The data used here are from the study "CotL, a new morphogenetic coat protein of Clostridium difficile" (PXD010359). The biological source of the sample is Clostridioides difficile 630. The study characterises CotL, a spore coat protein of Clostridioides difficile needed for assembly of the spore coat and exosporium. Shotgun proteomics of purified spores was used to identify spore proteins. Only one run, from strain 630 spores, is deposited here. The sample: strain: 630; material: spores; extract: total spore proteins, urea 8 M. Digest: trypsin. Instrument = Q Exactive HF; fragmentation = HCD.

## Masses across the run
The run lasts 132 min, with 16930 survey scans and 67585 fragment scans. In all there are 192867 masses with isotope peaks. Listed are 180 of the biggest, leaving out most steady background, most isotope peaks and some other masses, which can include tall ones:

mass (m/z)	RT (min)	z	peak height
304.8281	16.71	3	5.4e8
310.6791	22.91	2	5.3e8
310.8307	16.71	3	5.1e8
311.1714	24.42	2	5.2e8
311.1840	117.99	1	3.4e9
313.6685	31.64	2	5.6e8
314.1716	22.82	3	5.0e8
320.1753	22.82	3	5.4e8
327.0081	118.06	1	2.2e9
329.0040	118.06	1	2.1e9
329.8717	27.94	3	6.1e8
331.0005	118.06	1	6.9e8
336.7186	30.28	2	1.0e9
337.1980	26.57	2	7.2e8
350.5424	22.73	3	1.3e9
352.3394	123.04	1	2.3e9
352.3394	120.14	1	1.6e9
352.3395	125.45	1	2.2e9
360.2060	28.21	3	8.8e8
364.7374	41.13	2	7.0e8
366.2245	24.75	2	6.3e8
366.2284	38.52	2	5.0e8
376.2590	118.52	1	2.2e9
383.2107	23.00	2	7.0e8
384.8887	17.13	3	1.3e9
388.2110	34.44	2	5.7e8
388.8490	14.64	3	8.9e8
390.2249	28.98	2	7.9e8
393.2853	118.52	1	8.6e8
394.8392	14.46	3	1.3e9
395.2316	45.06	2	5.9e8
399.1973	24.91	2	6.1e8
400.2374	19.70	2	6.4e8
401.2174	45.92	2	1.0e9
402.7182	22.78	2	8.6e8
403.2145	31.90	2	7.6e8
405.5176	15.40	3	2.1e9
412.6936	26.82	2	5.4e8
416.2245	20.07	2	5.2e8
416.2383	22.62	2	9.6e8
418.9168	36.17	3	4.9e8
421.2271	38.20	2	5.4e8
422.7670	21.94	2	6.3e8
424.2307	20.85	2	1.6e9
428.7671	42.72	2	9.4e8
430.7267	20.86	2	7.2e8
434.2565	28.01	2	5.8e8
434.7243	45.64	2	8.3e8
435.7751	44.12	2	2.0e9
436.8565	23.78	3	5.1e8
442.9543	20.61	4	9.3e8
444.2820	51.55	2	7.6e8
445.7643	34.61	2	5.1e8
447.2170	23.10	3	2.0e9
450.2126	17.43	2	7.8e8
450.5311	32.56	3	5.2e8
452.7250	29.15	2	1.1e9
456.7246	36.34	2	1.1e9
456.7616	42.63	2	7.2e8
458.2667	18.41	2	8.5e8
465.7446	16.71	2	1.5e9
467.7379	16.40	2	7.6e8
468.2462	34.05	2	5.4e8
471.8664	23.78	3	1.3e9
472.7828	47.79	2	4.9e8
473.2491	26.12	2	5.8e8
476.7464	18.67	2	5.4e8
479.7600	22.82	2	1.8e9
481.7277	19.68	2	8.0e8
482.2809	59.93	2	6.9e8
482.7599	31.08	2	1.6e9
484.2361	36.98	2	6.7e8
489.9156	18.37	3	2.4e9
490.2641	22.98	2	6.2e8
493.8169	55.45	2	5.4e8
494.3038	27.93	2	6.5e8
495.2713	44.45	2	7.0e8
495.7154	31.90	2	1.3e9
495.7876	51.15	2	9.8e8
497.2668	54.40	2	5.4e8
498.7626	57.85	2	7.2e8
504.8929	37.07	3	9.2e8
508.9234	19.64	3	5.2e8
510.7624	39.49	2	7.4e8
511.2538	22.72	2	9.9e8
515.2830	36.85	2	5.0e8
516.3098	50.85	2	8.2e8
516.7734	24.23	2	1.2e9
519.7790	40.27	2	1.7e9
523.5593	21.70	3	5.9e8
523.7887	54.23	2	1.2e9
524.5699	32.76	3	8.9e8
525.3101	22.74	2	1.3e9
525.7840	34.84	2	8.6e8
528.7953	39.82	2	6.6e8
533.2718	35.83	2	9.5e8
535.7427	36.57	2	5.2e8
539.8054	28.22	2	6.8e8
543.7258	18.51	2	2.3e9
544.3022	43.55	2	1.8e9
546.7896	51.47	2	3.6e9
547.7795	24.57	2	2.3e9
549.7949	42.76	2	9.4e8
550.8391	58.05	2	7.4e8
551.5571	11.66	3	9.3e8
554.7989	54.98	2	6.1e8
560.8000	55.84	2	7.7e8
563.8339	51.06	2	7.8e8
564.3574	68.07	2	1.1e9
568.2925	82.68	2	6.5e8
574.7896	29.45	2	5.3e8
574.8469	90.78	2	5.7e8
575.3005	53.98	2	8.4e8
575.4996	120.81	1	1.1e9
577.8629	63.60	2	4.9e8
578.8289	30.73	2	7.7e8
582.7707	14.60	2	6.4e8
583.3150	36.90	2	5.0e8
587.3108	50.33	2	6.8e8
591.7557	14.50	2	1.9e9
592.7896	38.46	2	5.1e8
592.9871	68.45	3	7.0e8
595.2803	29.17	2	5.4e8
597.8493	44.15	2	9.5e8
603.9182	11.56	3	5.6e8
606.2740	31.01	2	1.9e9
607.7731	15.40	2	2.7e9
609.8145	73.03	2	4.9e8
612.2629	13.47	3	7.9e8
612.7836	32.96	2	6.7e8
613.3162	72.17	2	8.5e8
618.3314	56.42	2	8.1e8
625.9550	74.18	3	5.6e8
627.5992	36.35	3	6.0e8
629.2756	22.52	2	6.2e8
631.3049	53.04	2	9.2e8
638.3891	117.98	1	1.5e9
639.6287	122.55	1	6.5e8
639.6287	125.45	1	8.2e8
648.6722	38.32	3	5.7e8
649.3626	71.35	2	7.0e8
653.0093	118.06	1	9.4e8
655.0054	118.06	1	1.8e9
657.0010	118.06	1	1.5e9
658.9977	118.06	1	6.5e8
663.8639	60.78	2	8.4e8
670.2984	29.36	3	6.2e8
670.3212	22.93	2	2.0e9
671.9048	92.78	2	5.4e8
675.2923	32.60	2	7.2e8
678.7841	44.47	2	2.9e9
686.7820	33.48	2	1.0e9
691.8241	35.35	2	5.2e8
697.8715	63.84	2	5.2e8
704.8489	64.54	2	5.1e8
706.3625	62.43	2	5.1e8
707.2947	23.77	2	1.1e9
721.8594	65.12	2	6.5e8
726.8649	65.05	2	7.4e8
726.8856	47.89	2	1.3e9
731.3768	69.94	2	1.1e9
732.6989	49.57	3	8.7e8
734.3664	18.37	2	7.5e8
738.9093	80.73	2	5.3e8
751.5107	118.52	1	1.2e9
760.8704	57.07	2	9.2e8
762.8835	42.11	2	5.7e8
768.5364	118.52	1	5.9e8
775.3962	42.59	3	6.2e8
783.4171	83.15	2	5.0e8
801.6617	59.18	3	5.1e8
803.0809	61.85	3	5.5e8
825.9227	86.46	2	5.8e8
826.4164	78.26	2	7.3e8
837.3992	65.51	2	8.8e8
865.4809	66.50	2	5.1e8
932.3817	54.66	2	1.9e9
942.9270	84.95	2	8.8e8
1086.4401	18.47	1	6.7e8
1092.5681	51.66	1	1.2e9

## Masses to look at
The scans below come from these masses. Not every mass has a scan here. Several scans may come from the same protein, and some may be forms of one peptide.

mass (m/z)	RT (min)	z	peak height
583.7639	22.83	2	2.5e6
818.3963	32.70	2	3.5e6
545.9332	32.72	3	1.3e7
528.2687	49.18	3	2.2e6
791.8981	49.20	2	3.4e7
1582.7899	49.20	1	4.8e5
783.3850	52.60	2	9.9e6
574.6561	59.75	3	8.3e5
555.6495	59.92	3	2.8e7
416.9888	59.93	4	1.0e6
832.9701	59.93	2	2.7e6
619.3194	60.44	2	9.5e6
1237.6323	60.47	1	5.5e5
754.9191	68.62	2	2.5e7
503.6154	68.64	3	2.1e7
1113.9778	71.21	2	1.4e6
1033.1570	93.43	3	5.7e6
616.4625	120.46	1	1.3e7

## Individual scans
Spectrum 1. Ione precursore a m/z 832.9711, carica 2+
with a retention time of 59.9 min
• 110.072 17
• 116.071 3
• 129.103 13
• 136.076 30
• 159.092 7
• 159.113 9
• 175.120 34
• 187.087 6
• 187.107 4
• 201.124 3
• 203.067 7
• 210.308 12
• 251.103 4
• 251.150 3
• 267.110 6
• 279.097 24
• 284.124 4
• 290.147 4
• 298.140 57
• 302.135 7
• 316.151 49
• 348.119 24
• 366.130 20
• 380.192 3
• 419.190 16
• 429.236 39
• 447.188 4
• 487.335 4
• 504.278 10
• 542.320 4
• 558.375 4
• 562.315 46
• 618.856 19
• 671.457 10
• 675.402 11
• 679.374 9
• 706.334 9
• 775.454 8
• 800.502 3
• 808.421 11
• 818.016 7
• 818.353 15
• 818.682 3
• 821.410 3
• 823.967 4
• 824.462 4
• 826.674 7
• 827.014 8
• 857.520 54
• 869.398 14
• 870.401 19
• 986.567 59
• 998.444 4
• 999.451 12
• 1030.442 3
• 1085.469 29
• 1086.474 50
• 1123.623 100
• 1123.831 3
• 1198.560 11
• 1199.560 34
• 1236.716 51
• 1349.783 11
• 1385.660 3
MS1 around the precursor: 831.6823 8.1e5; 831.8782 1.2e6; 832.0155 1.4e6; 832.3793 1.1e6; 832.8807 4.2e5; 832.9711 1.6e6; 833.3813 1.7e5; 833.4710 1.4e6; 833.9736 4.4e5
Peak identities: y(1) +R = 175.120; y(4) +ALK = 487.335; y(5) +A = 558.375; y(6) +L = 671.457; y(7) +E = 800.502; y(8) +G = 857.520; y(9) +E = 986.567; y(10) +H = 1123.623; y(10)++ = 562.315; y(11) +I = 1236.716; y(11)++ = 618.856; y(12) +I = 1349.783; y(12)++ = 675.402; y(14)++ +SI = 775.454; b(2) +DS = 203.067; b(3) +I = 316.151; b(4) +I = 429.236; b(5) +I = 542.320; b(6) +H = 679.374; b(7) +E = 808.421; b(3)-H2O = 298.140; precursor-H2O++ = 823.967; precursor-NH3++ = 824.462; int SI = 201.124; int IH = 251.150; int HE = 267.110; int IHE = 380.192; imm. H = 110.072
Suggested sequence: DSIIIHEGELAALKR
ID confidence: almost certain, 99%
From: Translation initiation factor IF-2 (infB, Q18BH4)

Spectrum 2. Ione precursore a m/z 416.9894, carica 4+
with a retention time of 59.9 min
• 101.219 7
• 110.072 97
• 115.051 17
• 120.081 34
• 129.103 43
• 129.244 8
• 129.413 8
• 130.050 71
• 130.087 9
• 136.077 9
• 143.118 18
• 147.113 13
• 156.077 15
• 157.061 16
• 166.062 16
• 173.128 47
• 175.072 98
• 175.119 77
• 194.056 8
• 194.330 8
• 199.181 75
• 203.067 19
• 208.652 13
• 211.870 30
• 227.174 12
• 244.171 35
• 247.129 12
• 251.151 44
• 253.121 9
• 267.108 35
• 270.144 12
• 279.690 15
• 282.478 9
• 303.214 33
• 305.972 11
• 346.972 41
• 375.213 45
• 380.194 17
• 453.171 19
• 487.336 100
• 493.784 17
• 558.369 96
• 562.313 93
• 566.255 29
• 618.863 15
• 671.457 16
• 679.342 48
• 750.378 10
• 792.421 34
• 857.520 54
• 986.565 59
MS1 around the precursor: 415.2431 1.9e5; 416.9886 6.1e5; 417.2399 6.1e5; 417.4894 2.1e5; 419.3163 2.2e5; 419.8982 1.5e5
The same neutral mass as scan 1, in a different charge state and at about the same time. The peaks in common include scan 1's y(1), y(4), y(5), y(6), y(8), y(9), y(10)++ and y(11)++.
Peak identities: y(1) +R = 175.119; y(2) +K = 303.214; y(3)++ +L = 208.652; y(4) +A = 487.336; y(4)++ = 244.171; y(5) +A = 558.369; y(5)++ = 279.690; y(6) +L = 671.457; y(8) +GE = 857.520; y(9) +E = 986.565; y(9)++ = 493.784; y(10)++ +H = 562.313; y(10)+++ = 375.213; y(11)++ +I = 618.863; b(2) +DS = 203.067; a(2) = 175.072; int II-CO = 199.181; int II = 227.174; int IH = 251.151; int HE = 267.108; int IHE = 380.194; int HEGE = 453.171; imm. H = 110.072
Suggested sequence: DSIIIHEGELAALKR
ID confidence: almost certain, 99%
From: Translation initiation factor IF-2 (infB, Q18BH4)

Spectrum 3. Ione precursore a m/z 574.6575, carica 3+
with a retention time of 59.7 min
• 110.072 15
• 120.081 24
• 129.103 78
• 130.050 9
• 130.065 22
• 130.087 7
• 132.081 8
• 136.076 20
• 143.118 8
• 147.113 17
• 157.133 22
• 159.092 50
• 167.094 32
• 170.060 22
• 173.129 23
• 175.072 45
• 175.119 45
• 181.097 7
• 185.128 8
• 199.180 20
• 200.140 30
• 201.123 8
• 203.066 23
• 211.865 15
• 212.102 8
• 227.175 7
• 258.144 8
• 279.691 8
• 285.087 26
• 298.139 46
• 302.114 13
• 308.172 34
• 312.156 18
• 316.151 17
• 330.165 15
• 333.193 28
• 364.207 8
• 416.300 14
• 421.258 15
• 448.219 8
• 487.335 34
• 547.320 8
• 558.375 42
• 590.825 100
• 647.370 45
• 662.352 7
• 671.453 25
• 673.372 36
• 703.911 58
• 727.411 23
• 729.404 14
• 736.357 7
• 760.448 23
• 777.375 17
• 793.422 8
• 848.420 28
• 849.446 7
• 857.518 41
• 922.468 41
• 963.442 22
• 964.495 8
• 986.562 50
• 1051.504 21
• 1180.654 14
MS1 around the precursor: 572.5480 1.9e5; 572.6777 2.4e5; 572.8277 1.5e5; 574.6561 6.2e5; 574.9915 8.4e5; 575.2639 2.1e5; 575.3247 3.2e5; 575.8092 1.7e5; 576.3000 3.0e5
Compared with scan 2, the neutral mass is about 57.02 Da heavier. Shared peaks include that scan's b(2), y(1), y(4), y(5), y(5)++, y(6), y(8) and y(9). Shifted by that mass, divided by the ion's charge: scan 2's y(10)++ to 590.825, y(11)++ to 647.370.
Peak identities: y(1) +R = 175.119; y(3) +LK = 416.300; y(4) +A = 487.335; y(5) +A = 558.375; y(5)++ = 279.691; y(6) +L = 671.453; y(8) +GE = 857.518; y(9) +E = 986.562; y(10) +H[+57.0215] = 1180.654; y(10)++ = 590.825; y(11)++ +I = 647.370; y(12)++ +I = 703.911; y(13)++ +I = 760.448; b(2) +DS = 203.066; b(3) +I = 316.151; b(8) = 922.468; b(9) +E = 1051.504; y(3)-NH3++ = 200.140; b(3)-H2O = 298.139; a(2) = 175.072; int LA-CO = 157.133; int SI-CO = 173.129; int LA = 185.128; int II-CO = 199.180; int SI = 201.123; int II = 227.175; int IH[+57.0215] = 308.172; int IIH[+57.0215] = 421.258; imm. H = 110.072
Suggested sequence: DSIIIH[+57.0215]EGELAALKR
ID confidence: more likely than not, 75%
From: Translation initiation factor IF-2 (infB, Q18BH4), if the peptide is right

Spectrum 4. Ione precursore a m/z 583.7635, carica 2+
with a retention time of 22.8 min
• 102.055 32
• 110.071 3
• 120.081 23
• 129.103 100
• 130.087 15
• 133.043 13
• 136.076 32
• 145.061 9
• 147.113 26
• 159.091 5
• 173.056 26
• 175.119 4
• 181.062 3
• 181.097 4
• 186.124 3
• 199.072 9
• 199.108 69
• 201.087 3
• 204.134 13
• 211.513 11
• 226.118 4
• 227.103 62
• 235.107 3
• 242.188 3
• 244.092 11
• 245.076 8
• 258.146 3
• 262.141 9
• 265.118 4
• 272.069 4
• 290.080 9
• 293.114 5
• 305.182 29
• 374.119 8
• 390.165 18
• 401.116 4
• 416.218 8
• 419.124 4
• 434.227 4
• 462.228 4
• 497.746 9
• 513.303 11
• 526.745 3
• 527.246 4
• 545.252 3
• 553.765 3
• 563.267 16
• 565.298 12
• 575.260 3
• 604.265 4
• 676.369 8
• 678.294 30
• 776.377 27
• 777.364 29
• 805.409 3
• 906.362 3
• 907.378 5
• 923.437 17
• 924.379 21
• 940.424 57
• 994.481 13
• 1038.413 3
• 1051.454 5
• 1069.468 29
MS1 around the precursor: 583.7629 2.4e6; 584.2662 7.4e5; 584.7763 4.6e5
Peak identities: y(1) +K = 147.113; y(2) +G = 204.134; y(3) +T = 305.182; y(4) +E = 434.227; y(5) +E = 563.267; y(6) +D = 678.294; y(7) +V = 777.364; y(8) +Y = 940.424; y(9) +E = 1069.468; b(2) +PE = 227.103; b(3) +Y = 390.165; b(5) +VD = 604.265; y(1)-H2O = 129.103; y(1)-NH3 = 130.087; y(2)-H2O = 186.124; y(4)-H2O = 416.218; y(5)-H2O = 545.252; y(9)-H2O = 1051.454; a(2) = 199.108; int DE = 245.076; int EY-CO = 265.118; int EY = 293.114; int DEE = 374.119; imm. E = 102.055; imm. Y = 136.076
Suggested sequence: PEYVDEETGK
ID confidence: almost certain, 99%
From: Translation initiation factor IF-2 (infB, Q18BH4)

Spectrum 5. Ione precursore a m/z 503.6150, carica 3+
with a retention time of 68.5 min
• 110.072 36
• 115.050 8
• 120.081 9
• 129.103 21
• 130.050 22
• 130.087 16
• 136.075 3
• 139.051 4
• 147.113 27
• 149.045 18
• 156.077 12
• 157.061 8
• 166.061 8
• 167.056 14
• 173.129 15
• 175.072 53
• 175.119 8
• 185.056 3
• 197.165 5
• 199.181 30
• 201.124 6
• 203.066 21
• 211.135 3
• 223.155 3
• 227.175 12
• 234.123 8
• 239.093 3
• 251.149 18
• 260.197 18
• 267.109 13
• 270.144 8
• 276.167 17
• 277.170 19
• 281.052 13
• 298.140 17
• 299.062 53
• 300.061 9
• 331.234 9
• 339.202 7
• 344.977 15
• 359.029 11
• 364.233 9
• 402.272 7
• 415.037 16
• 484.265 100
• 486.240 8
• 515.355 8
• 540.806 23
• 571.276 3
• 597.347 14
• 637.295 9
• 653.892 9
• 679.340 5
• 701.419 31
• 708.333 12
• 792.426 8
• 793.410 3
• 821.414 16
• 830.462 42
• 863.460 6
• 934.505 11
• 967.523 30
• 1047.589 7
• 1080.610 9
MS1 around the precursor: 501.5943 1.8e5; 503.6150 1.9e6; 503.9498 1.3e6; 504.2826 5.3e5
Against scan 1, the neutral mass is about 156.10 Da lighter. Recurring here: that scan's b(2). Moved by the same mass: that scan's y(4) to 331.234 (y(3) here), y(5) to 402.272 (y(4) here), y(6) to 515.355 (y(5) here), y(8) to 701.419 (y(7) here), y(9) to 830.462 (y(8) here).
Peak identities: y(1) +K = 147.113; y(2) +L = 260.197; y(3) +A = 331.234; y(4) +A = 402.272; y(5) +L = 515.355; y(7) +GE = 701.419; y(8) +E = 830.462; y(9) +H = 967.523; y(9)++ = 484.265; y(10) +I = 1080.610; y(10)++ = 540.806; y(11)++ +I = 597.347; y(12)++ +I = 653.892; b(2) +DS = 203.066; y(1)-H2O = 129.103; y(1)-NH3 = 130.087; b(2)-H2O = 185.056; b(3)-H2O = 298.140; a(2) = 175.072; int SI-CO = 173.129; int II-CO = 199.181; int SI = 201.124; int IH-CO = 223.155; int II = 227.175; int IH = 251.149; int HE = 267.109; int IIH = 364.233; imm. H = 110.072
Suggested sequence: DSIIIHEGELAALK
ID confidence: almost certain, 99%
From: Translation initiation factor IF-2 (infB, Q18BH4)

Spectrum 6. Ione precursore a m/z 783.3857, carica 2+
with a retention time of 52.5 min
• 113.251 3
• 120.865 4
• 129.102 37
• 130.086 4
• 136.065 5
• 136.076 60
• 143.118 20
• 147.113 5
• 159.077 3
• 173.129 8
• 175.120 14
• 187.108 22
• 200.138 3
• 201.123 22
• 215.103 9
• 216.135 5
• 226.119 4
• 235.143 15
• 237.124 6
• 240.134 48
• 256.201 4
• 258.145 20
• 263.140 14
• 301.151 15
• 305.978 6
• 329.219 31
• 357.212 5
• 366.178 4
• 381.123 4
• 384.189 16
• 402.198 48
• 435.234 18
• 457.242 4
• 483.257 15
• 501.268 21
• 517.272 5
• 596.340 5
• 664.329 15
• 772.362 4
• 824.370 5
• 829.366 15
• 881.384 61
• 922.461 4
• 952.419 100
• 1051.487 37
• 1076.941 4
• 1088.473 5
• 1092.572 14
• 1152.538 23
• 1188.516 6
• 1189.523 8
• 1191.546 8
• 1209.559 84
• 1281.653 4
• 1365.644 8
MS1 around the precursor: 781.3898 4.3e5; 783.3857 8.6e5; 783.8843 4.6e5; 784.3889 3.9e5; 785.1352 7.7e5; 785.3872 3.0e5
Peak identities: y(1) +K = 147.113; y(3) +N[-17.0265]G = 301.151; y(4) +T = 402.198; y(5) +V = 501.268; y(6) +Y = 664.329; y(8) +GC[+57.0215] = 881.384; y(9) +A = 952.419; y(10) +V = 1051.487; y(11) +T = 1152.538; y(12) +G = 1209.559; y(14) +GV = 1365.644; b(2) +IS = 201.123; b(3) +G = 258.145; b(4) +V = 357.212; y(1)-H2O = 129.102; y(1)-NH3 = 130.086; y(2)-NH3 = 187.108; y(4)-H2O = 384.189; y(5)-H2O = 483.257; y(12)-H2O = 1191.546; b(3)-H2O = 240.134; b(7)-H2O = 596.340; a(2) = 173.129; a(4) = 329.219; int GT = 159.077; int YV-CO = 235.143; int YV = 263.140; int GC[+57.0215]Y = 381.123; imm. Y = 136.076
Suggested sequence: ISGVGTVAGC[+57.0215]YVTN[-17.0265]GK
ID confidence: about even, 60%
From: Translation initiation factor IF-2 (infB, Q18BH4), if the peptide is right

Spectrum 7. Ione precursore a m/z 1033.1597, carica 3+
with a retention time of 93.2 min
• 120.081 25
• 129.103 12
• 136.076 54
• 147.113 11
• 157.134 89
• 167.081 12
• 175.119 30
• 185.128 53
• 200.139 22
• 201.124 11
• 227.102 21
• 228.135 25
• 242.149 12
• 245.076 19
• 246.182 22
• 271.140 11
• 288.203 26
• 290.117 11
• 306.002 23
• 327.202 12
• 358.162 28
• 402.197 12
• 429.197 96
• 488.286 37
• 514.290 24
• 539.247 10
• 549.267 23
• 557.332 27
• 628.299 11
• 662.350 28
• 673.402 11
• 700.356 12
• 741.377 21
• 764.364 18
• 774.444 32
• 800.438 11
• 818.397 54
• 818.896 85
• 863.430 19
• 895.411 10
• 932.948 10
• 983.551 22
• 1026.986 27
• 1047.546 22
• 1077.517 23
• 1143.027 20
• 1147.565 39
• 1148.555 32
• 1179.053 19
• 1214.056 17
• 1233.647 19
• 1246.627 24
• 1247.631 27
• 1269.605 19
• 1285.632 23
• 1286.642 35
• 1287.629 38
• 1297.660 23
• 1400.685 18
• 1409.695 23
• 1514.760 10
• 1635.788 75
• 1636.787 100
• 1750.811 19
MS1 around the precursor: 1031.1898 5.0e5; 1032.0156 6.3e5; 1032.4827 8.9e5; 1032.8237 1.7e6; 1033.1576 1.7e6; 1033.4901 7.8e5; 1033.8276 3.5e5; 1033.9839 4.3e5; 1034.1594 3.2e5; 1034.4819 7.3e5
Peak identities: y(1) +R = 175.119; y(2) +I = 288.203; y(4) +AE = 488.286; y(6) +GK = 673.402; y(7) +T = 774.444; y(10) +DEE = 1147.565; y(11) +V = 1246.627; y(12) +Y = 1409.695; y(14) +PE = 1635.788; y(14)++ = 818.397; y(15) +D = 1750.811; b(2) +AI = 185.128; b(4) +ED = 429.197; b(7) +IQA = 741.377; a(2) = 157.134; int QAA = 271.140; int MTG = 290.117; int IED = 358.162; imm. Y = 136.076; y(14)++ 13C = 818.896; y(11) 13C = 1247.631; y(14) 13C = 1636.787
Suggested sequence: AIEDIQAAMTGMLDPEYVDEETGKAEIR via the M+2 peak
ID confidence: highly likely, 90%
From: Translation initiation factor IF-2 (infB, Q18BH4)

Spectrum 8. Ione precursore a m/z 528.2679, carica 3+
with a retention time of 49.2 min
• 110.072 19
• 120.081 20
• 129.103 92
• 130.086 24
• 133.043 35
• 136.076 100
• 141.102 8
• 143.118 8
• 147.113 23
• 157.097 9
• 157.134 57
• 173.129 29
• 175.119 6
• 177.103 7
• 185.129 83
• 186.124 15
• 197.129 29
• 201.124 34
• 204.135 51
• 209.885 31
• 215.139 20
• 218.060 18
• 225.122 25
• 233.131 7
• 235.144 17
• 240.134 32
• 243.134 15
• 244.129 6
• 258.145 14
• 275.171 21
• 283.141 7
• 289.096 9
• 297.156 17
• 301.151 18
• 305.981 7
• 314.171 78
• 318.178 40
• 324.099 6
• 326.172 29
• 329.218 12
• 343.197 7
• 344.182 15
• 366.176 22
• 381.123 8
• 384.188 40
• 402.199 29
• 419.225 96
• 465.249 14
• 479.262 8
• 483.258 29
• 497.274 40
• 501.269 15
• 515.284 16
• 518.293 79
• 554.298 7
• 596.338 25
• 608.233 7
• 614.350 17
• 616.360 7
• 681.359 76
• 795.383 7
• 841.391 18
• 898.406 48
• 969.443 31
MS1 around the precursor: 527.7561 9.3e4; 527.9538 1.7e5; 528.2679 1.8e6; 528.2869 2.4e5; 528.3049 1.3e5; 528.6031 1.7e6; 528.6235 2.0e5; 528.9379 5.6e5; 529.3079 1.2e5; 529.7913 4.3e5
Peak identities: y(1) +K = 147.113; y(2) +G = 204.135; y(3) +N = 318.178; y(4) +T = 419.225; y(5) +V = 518.293; y(6) +Y = 681.359; y(7) +C[+57.0215] = 841.391; y(8) +G = 898.406; y(9) +A = 969.443; b(2) +IS = 201.124; b(3) +G = 258.145; b(6) +VGT = 515.284; b(7) +V = 614.350; y(1)-H2O = 129.103; y(1)-NH3 = 130.086; y(2)-H2O = 186.124; y(3)-NH3 = 301.151; y(4)-NH3 = 402.199; y(5)-NH3 = 501.269; b(3)-H2O = 240.134; b(6)-H2O = 497.274; b(7)-H2O = 596.338; a(2) = 173.129; int GV = 157.097; int GC[+57.0215] = 218.060; int SGV = 244.129; int AGC[+57.0215] = 289.096; int GC[+57.0215]Y = 381.123; imm. C(cam) = 133.043; imm. Y = 136.076
Suggested sequence: ISGVGTVAGC[+57.0215]YVTNGK
ID confidence: almost certain, 99%
From: Translation initiation factor IF-2 (infB, Q18BH4)

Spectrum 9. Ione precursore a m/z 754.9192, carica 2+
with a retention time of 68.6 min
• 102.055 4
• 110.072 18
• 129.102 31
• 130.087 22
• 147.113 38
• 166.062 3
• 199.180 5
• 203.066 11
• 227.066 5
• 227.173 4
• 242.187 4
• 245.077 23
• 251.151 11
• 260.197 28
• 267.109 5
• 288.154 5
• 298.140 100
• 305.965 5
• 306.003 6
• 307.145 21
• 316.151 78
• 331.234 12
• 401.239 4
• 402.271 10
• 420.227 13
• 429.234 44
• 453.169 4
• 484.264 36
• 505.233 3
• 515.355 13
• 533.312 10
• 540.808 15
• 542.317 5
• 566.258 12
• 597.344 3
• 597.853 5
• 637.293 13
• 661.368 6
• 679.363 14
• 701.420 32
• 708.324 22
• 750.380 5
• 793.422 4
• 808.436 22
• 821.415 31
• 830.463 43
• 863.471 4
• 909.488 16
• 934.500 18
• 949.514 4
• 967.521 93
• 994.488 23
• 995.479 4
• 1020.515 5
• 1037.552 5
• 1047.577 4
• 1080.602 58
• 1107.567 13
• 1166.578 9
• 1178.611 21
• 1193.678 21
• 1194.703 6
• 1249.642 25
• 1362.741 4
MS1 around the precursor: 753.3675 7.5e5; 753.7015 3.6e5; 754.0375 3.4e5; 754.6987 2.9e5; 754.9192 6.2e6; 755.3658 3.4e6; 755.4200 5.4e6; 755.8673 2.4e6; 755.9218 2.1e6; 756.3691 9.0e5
The same neutral mass as scan 5, in a different charge state and at about the same time. Shared peaks include scan 5's y(5), y(7), y(8), y(9), y(9)++, y(10), y(10)++ and y(11)++.
Peak identities: y(1) +K = 147.113; y(2) +L = 260.197; y(3) +A = 331.234; y(4) +A = 402.271; y(5) +L = 515.355; y(7) +GE = 701.420; y(8) +E = 830.463; y(9) +H = 967.521; y(9)++ = 484.264; y(10) +I = 1080.602; y(10)++ = 540.808; y(11)++ +I = 597.344; b(2) +DS = 203.066; b(3) +I = 316.151; b(4) +I = 429.234; b(5) +I = 542.317; b(9) = 994.488; b(10) +L = 1107.567; b(11) +A = 1178.611; b(12) +A = 1249.642; y(1)-H2O = 129.102; y(1)-NH3 = 130.087; y(2)-H2O = 242.187; y(9)-H2O = 949.514; b(3)-H2O = 298.140; b(6)-H2O = 661.368; a(3) = 288.154; a(4) = 401.239; int II-CO = 199.180; int II = 227.173; int IH = 251.151; int HE = 267.109; int HEGE = 453.169; imm. E = 102.055; imm. H = 110.072
Suggested sequence: DSIIIHEGELAALK
ID confidence: almost certain, 99%
From: Translation initiation factor IF-2 (infB, Q18BH4)

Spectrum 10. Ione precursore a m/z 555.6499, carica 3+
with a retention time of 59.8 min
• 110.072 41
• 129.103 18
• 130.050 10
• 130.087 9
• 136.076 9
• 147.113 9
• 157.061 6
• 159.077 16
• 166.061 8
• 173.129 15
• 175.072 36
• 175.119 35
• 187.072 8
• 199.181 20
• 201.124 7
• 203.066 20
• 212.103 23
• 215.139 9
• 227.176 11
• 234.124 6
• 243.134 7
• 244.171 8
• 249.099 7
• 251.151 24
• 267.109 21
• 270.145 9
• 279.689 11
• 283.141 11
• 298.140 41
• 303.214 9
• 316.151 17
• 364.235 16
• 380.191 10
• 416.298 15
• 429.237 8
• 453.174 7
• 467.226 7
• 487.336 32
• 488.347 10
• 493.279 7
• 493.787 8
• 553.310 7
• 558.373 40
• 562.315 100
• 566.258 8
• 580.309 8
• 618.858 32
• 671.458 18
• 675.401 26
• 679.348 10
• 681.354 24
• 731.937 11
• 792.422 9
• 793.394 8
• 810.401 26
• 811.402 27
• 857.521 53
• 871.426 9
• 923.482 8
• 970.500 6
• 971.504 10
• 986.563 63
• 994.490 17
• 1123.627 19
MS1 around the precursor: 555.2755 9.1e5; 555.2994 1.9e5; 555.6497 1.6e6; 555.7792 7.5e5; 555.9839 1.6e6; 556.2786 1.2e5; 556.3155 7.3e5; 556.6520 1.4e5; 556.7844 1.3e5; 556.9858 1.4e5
The same neutral mass as scan 1, in a different charge state and at about the same time. Shared peaks include that scan's y(5), y(6), y(8), y(9), y(10), y(10)++, y(11)++ and y(12)++.
Peak identities: y(1) +R = 175.119; y(2) +K = 303.214; y(3) +L = 416.298; y(4) +A = 487.336; y(4)++ = 244.171; y(5) +A = 558.373; y(5)++ = 279.689; y(6) +L = 671.458; y(8) +GE = 857.521; y(9) +E = 986.563; y(9)++ = 493.787; y(10) +H = 1123.627; y(10)++ = 562.315; y(11)++ +I = 618.858; y(12)++ +I = 675.401; y(13)++ +I = 731.937; b(2) +DS = 203.066; b(3) +I = 316.151; b(4) +I = 429.237; b(9) = 994.490; y(10)-H2O++ = 553.310; b(3)-H2O = 298.140; a(2) = 175.072; int EG-CO = 159.077; int SI-CO = 173.129; int EG = 187.072; int II-CO = 199.181; int SI = 201.124; int EL-CO = 215.139; int II = 227.176; int EL = 243.134; int HE-H2O = 249.099; int IH = 251.151; int HE = 267.109; int IIH = 364.235; int IHE = 380.191; int HEGE = 453.174; int IIHE = 493.279; imm. H = 110.072
Suggested sequence: DSIIIHEGELAALKR
ID confidence: almost certain, 99%
From: Translation initiation factor IF-2 (infB, Q18BH4)

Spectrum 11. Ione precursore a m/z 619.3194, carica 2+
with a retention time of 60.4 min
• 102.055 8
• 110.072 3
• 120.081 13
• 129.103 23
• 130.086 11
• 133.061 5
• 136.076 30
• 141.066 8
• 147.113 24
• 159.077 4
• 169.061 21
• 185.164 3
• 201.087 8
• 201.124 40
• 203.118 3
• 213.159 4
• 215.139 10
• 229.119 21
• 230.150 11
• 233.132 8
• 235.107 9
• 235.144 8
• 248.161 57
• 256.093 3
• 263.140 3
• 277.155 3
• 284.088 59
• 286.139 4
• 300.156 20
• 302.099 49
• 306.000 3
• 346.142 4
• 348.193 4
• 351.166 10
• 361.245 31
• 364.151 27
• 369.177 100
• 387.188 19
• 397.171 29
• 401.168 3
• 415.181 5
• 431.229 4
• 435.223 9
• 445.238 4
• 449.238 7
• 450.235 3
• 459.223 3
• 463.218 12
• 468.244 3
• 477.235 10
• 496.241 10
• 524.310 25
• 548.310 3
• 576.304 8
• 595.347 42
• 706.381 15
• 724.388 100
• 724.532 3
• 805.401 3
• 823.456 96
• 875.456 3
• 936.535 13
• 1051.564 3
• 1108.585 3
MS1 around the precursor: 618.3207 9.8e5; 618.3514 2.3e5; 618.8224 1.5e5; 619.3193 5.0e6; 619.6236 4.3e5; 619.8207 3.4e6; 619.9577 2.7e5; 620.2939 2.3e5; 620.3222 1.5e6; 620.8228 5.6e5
Peak identities: y(1) +K = 147.113; y(2) +T = 248.161; y(3) +I = 361.245; y(4) +Y = 524.310; y(5) +A = 595.347; y(6) +E = 724.388; y(7) +V = 823.456; y(8) +I = 936.535; y(9) +D = 1051.564; y(10) +G = 1108.585; b(3) +EGD = 302.099; b(4) +I = 415.181; y(1)-H2O = 129.103; y(1)-NH3 = 130.086; y(2)-H2O = 230.150; y(6)-H2O = 706.381; b(2)-H2O = 169.061; b(3)-H2O = 284.088; b(4)-H2O = 397.171; b(5)-H2O = 496.241; a(1) = 102.055; a(2) = 159.077; a(4) = 387.188; int IV-CO = 185.164; int EA = 201.087; int DI-CO = 201.124; int IV = 213.159; int IT = 215.139; int DI = 229.119; int AY = 235.107; int YI = 277.155; int GDI = 286.139; int VEA = 300.156; int EAY-H2O = 346.142; int AYI = 348.193; int EAY = 364.151; int AYIT = 449.238; int VEAY = 463.218; int EAYI = 477.235; imm. Y = 136.076
Suggested sequence: EGDIVEAYITK
ID confidence: almost certain, 99%
From: Translation initiation factor IF-2 (infB, Q18BH4)

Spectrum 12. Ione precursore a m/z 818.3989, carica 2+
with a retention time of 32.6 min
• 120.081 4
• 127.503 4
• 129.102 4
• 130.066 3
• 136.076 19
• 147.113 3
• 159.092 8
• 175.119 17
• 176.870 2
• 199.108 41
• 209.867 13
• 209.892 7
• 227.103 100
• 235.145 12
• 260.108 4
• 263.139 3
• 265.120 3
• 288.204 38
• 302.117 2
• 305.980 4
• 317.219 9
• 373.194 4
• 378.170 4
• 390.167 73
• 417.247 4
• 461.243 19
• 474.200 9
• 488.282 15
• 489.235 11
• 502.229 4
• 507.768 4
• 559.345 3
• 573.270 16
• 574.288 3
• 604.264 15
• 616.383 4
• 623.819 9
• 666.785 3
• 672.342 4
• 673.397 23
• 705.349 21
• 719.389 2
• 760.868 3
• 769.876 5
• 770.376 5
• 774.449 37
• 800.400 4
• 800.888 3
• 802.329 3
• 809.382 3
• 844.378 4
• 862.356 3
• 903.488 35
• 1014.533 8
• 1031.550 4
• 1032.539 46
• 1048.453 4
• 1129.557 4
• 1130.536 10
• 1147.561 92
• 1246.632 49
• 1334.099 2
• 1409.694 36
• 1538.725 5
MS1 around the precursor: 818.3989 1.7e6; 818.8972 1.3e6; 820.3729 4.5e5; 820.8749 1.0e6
Relative to scan 4, this peptide measures about 469.27 Da heavier. The peaks in common include that scan's b(2), b(3) and b(5). Moved by the same mass: that scan's y(1) to 616.383 (y(5) here), y(2) to 673.397 (y(6) here), y(3) to 774.449 (y(7) here), y(4) to 903.488 (y(8) here), y(5) to 1032.539 (y(9) here).
Peak identities: y(1) +R = 175.119; y(2) +I = 288.204; y(3) +E = 417.247; y(4) +A = 488.282; y(5) +K = 616.383; y(6) +G = 673.397; y(7) +T = 774.449; y(8) +E = 903.488; y(9) +E = 1032.539; y(10) +D = 1147.561; y(10)++ = 574.288; y(11) +V = 1246.632; y(11)++ = 623.819; y(12) +Y = 1409.694; y(12)++ = 705.349; y(13) +E = 1538.725; y(13)++ = 769.876; b(2) +PE = 227.103; b(3) +Y = 390.167; b(4) +V = 489.235; b(5) +D = 604.264; b(7) +EE = 862.356; y(9)-H2O = 1014.533; y(9)-H2O++ = 507.768; y(10)-H2O = 1129.557; y(10)-NH3 = 1130.536; y(13)-H2O++ = 760.868; a(2) = 199.108; a(4) = 461.243; int YV-CO = 235.145; int YV = 263.139; imm. Y = 136.076; y(13)++ 13C = 770.376
Suggested sequence: PEYVDEETGKAEIR
ID confidence: almost certain, 99%
From: Translation initiation factor IF-2 (infB, Q18BH4)

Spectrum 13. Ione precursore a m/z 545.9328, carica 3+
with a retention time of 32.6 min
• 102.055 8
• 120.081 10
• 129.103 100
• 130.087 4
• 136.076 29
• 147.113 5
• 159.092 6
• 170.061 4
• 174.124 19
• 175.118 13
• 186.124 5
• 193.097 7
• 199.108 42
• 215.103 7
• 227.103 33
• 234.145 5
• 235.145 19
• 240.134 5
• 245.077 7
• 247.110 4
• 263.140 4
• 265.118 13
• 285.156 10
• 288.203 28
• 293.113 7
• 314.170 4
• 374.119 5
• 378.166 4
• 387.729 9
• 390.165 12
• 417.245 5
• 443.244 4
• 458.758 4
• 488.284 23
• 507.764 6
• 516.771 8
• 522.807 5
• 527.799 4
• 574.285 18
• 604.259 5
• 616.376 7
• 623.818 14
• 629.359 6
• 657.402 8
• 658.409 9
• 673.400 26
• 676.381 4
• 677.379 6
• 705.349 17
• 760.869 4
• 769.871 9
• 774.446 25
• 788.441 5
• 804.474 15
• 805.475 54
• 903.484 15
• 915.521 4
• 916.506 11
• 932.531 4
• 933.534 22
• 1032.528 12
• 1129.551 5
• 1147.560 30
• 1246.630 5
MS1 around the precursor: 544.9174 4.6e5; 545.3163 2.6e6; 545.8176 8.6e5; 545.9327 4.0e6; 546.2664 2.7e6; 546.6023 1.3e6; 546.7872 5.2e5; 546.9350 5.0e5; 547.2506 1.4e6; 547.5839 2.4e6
The same neutral mass as scan 12, at another charge and at about the same time. The peaks in common include that scan's y(8), y(9), y(10), y(10)++, y(11), y(11)++, y(12)++ and y(13)++.
Peak identities: y(1) +R = 175.118; y(2) +I = 288.203; y(3) +E = 417.245; y(4) +A = 488.284; y(5) +K = 616.376; y(6) +G = 673.400; y(7) +T = 774.446; y(7)++ = 387.729; y(8) +E = 903.484; y(9) +E = 1032.528; y(9)++ = 516.771; y(10) +D = 1147.560; y(10)++ = 574.285; y(11) +V = 1246.630; y(11)++ = 623.818; y(12)++ +Y = 705.349; y(13)++ +E = 769.871; b(2) +PE = 227.103; b(3) +Y = 390.165; b(5) +VD = 604.259; y(8)-H2O++ = 443.244; y(9)-H2O++ = 507.764; y(10)-H2O = 1129.551; y(13)-H2O++ = 760.869; a(2) = 199.108; int GK = 186.124; int VD = 215.103; int YV-CO = 235.145; int DE = 245.077; int YV = 263.140; int EY-CO = 265.118; int EY = 293.113; int AEI = 314.170; int DEE = 374.119; int YVD = 378.166; imm. E = 102.055; imm. Y = 136.076
Suggested sequence: PEYVDEETGKAEIR
ID confidence: almost certain, 99%
From: Translation initiation factor IF-2 (infB, Q18BH4)

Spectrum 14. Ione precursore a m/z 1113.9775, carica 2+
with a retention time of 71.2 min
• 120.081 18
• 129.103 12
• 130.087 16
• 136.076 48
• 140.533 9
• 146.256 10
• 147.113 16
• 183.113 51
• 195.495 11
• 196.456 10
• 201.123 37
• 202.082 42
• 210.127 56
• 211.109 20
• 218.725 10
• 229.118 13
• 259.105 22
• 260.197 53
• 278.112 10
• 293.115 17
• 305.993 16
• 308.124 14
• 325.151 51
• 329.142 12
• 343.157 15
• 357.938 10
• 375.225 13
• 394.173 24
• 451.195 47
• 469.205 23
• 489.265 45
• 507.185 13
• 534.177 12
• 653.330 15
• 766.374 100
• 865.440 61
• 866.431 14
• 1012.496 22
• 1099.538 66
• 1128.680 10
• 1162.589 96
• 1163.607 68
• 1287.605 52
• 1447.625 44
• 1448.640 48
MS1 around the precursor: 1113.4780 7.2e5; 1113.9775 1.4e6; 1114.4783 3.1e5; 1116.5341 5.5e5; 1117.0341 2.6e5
Peak identities: y(1) +K = 147.113; y(2) +I = 260.197; y(3) +D = 375.225; y(4) +N = 489.265; y(6) +NY = 766.374; y(7) +V = 865.440; y(8) +F = 1012.496; y(9) +S = 1099.538; y(11) +GM = 1287.605; y(12) +C[+57.0215] = 1447.625; b(2) +EV = 229.118; b(3) +N = 343.157; y(1)-H2O = 129.103; y(1)-NH3 = 130.087; b(2)-H2O = 211.109; b(3)-H2O = 325.151; b(5)-H2O = 469.205; a(2) = 201.123; int NS = 202.082; int NSG = 259.105; int NY = 278.112; int YE = 293.115; int SGY = 308.124; int NYND = 507.185; imm. F = 120.081; imm. Y = 136.076; y(12) 13C = 1448.640
Suggested sequence: EVNSGYEC[+57.0215]GMSFVNYNDIK via the M+1 peak
ID confidence: almost certain, 99%
From: Translation initiation factor IF-2 (infB, Q18BH4)

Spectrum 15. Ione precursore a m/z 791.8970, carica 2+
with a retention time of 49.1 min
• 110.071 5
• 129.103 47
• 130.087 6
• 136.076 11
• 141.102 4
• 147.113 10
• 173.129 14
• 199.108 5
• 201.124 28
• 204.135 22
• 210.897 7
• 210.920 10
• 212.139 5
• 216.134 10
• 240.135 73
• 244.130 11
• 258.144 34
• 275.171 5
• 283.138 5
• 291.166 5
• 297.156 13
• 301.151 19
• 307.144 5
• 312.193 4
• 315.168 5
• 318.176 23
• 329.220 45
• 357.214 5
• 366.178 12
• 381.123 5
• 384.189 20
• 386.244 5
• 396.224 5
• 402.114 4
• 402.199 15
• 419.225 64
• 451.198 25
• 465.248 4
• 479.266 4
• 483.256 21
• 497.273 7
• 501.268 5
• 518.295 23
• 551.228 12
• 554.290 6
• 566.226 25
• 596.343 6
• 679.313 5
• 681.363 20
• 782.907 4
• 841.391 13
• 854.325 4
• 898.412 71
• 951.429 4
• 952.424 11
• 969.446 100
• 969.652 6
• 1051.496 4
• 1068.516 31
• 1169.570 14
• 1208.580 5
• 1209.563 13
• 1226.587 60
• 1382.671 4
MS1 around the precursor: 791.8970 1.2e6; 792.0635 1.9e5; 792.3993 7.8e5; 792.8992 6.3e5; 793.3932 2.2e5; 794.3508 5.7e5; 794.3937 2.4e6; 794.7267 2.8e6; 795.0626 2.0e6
Same neutral mass as scan 8, in a different charge state and at about the same time. The peaks in common include that scan's y(2), y(3), y(4), y(5), y(6), y(7), y(8) and y(9).
Peak identities: y(1) +K = 147.113; y(2) +G = 204.135; y(3) +N = 318.176; y(4) +T = 419.225; y(5) +V = 518.295; y(6) +Y = 681.363; y(7) +C[+57.0215] = 841.391; y(8) +G = 898.412; y(9) +A = 969.446; y(10) +V = 1068.516; y(11) +T = 1169.570; y(12) +G = 1226.587; y(14) +GV = 1382.671; b(2) +IS = 201.124; b(3) +G = 258.144; b(4) +V = 357.214; y(1)-H2O = 129.103; y(1)-NH3 = 130.087; y(3)-NH3 = 301.151; y(4)-NH3 = 402.199; y(5)-NH3 = 501.268; y(9)-H2O = 951.429; y(9)-NH3 = 952.424; y(10)-NH3 = 1051.496; y(12)-H2O = 1208.580; y(12)-NH3 = 1209.563; b(3)-H2O = 240.135; b(5)-H2O = 396.224; b(6)-H2O = 497.273; b(7)-H2O = 596.343; a(2) = 173.129; a(4) = 329.220; int SGV = 244.130; int VTN-H2O = 297.156; int VTN = 315.168; int GC[+57.0215]Y = 381.123; imm. Y = 136.076
Suggested sequence: ISGVGTVAGC[+57.0215]YVTNGK
ID confidence: almost certain, 99%
From: Translation initiation factor IF-2 (infB, Q18BH4)

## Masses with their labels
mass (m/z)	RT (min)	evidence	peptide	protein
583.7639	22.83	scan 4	PEYVDEETGK	infB
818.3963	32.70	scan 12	PEYVDEETGKAEIR	infB
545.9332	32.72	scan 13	PEYVDEETGKAEIR	infB
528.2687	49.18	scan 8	ISGVGTVAGC[+57.0215]YVTNGK	infB
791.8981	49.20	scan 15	ISGVGTVAGC[+57.0215]YVTNGK	infB
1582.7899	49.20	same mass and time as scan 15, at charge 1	ISGVGTVAGC[+57.0215]YVTNGK	infB
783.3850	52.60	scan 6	ISGVGTVAGC[+57.0215]YVTN[-17.0265]GK (uncertain)	infB, if the peptide is right
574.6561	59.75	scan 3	DSIIIH[+57.0215]EGELAALKR (uncertain)	infB, if the peptide is right
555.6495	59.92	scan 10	DSIIIHEGELAALKR	infB
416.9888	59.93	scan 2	DSIIIHEGELAALKR	infB
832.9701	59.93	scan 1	DSIIIHEGELAALKR	infB
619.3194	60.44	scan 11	EGDIVEAYITK	infB
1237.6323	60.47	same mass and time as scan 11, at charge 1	EGDIVEAYITK	infB
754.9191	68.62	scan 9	DSIIIHEGELAALK	infB
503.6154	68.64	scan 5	DSIIIHEGELAALK	infB
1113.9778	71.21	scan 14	EVNSGYEC[+57.0215]GMSFVNYNDIK via the M+1 peak	infB
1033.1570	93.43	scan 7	AIEDIQAAMTGMLDPEYVDEETGKAEIR via the M+2 peak	infB
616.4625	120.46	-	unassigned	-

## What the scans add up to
- Scans 1, 2, 4, 5, 7, 8, 9, 10, 11, 12, 13, 14 and 15: 8 peptides of Translation initiation factor IF-2 (infB, Q18BH4). These scans cover residues 531-558, 563-578, 590-604 and 611-640 of its 646 residues. Scans 3 and 6 may belong here too.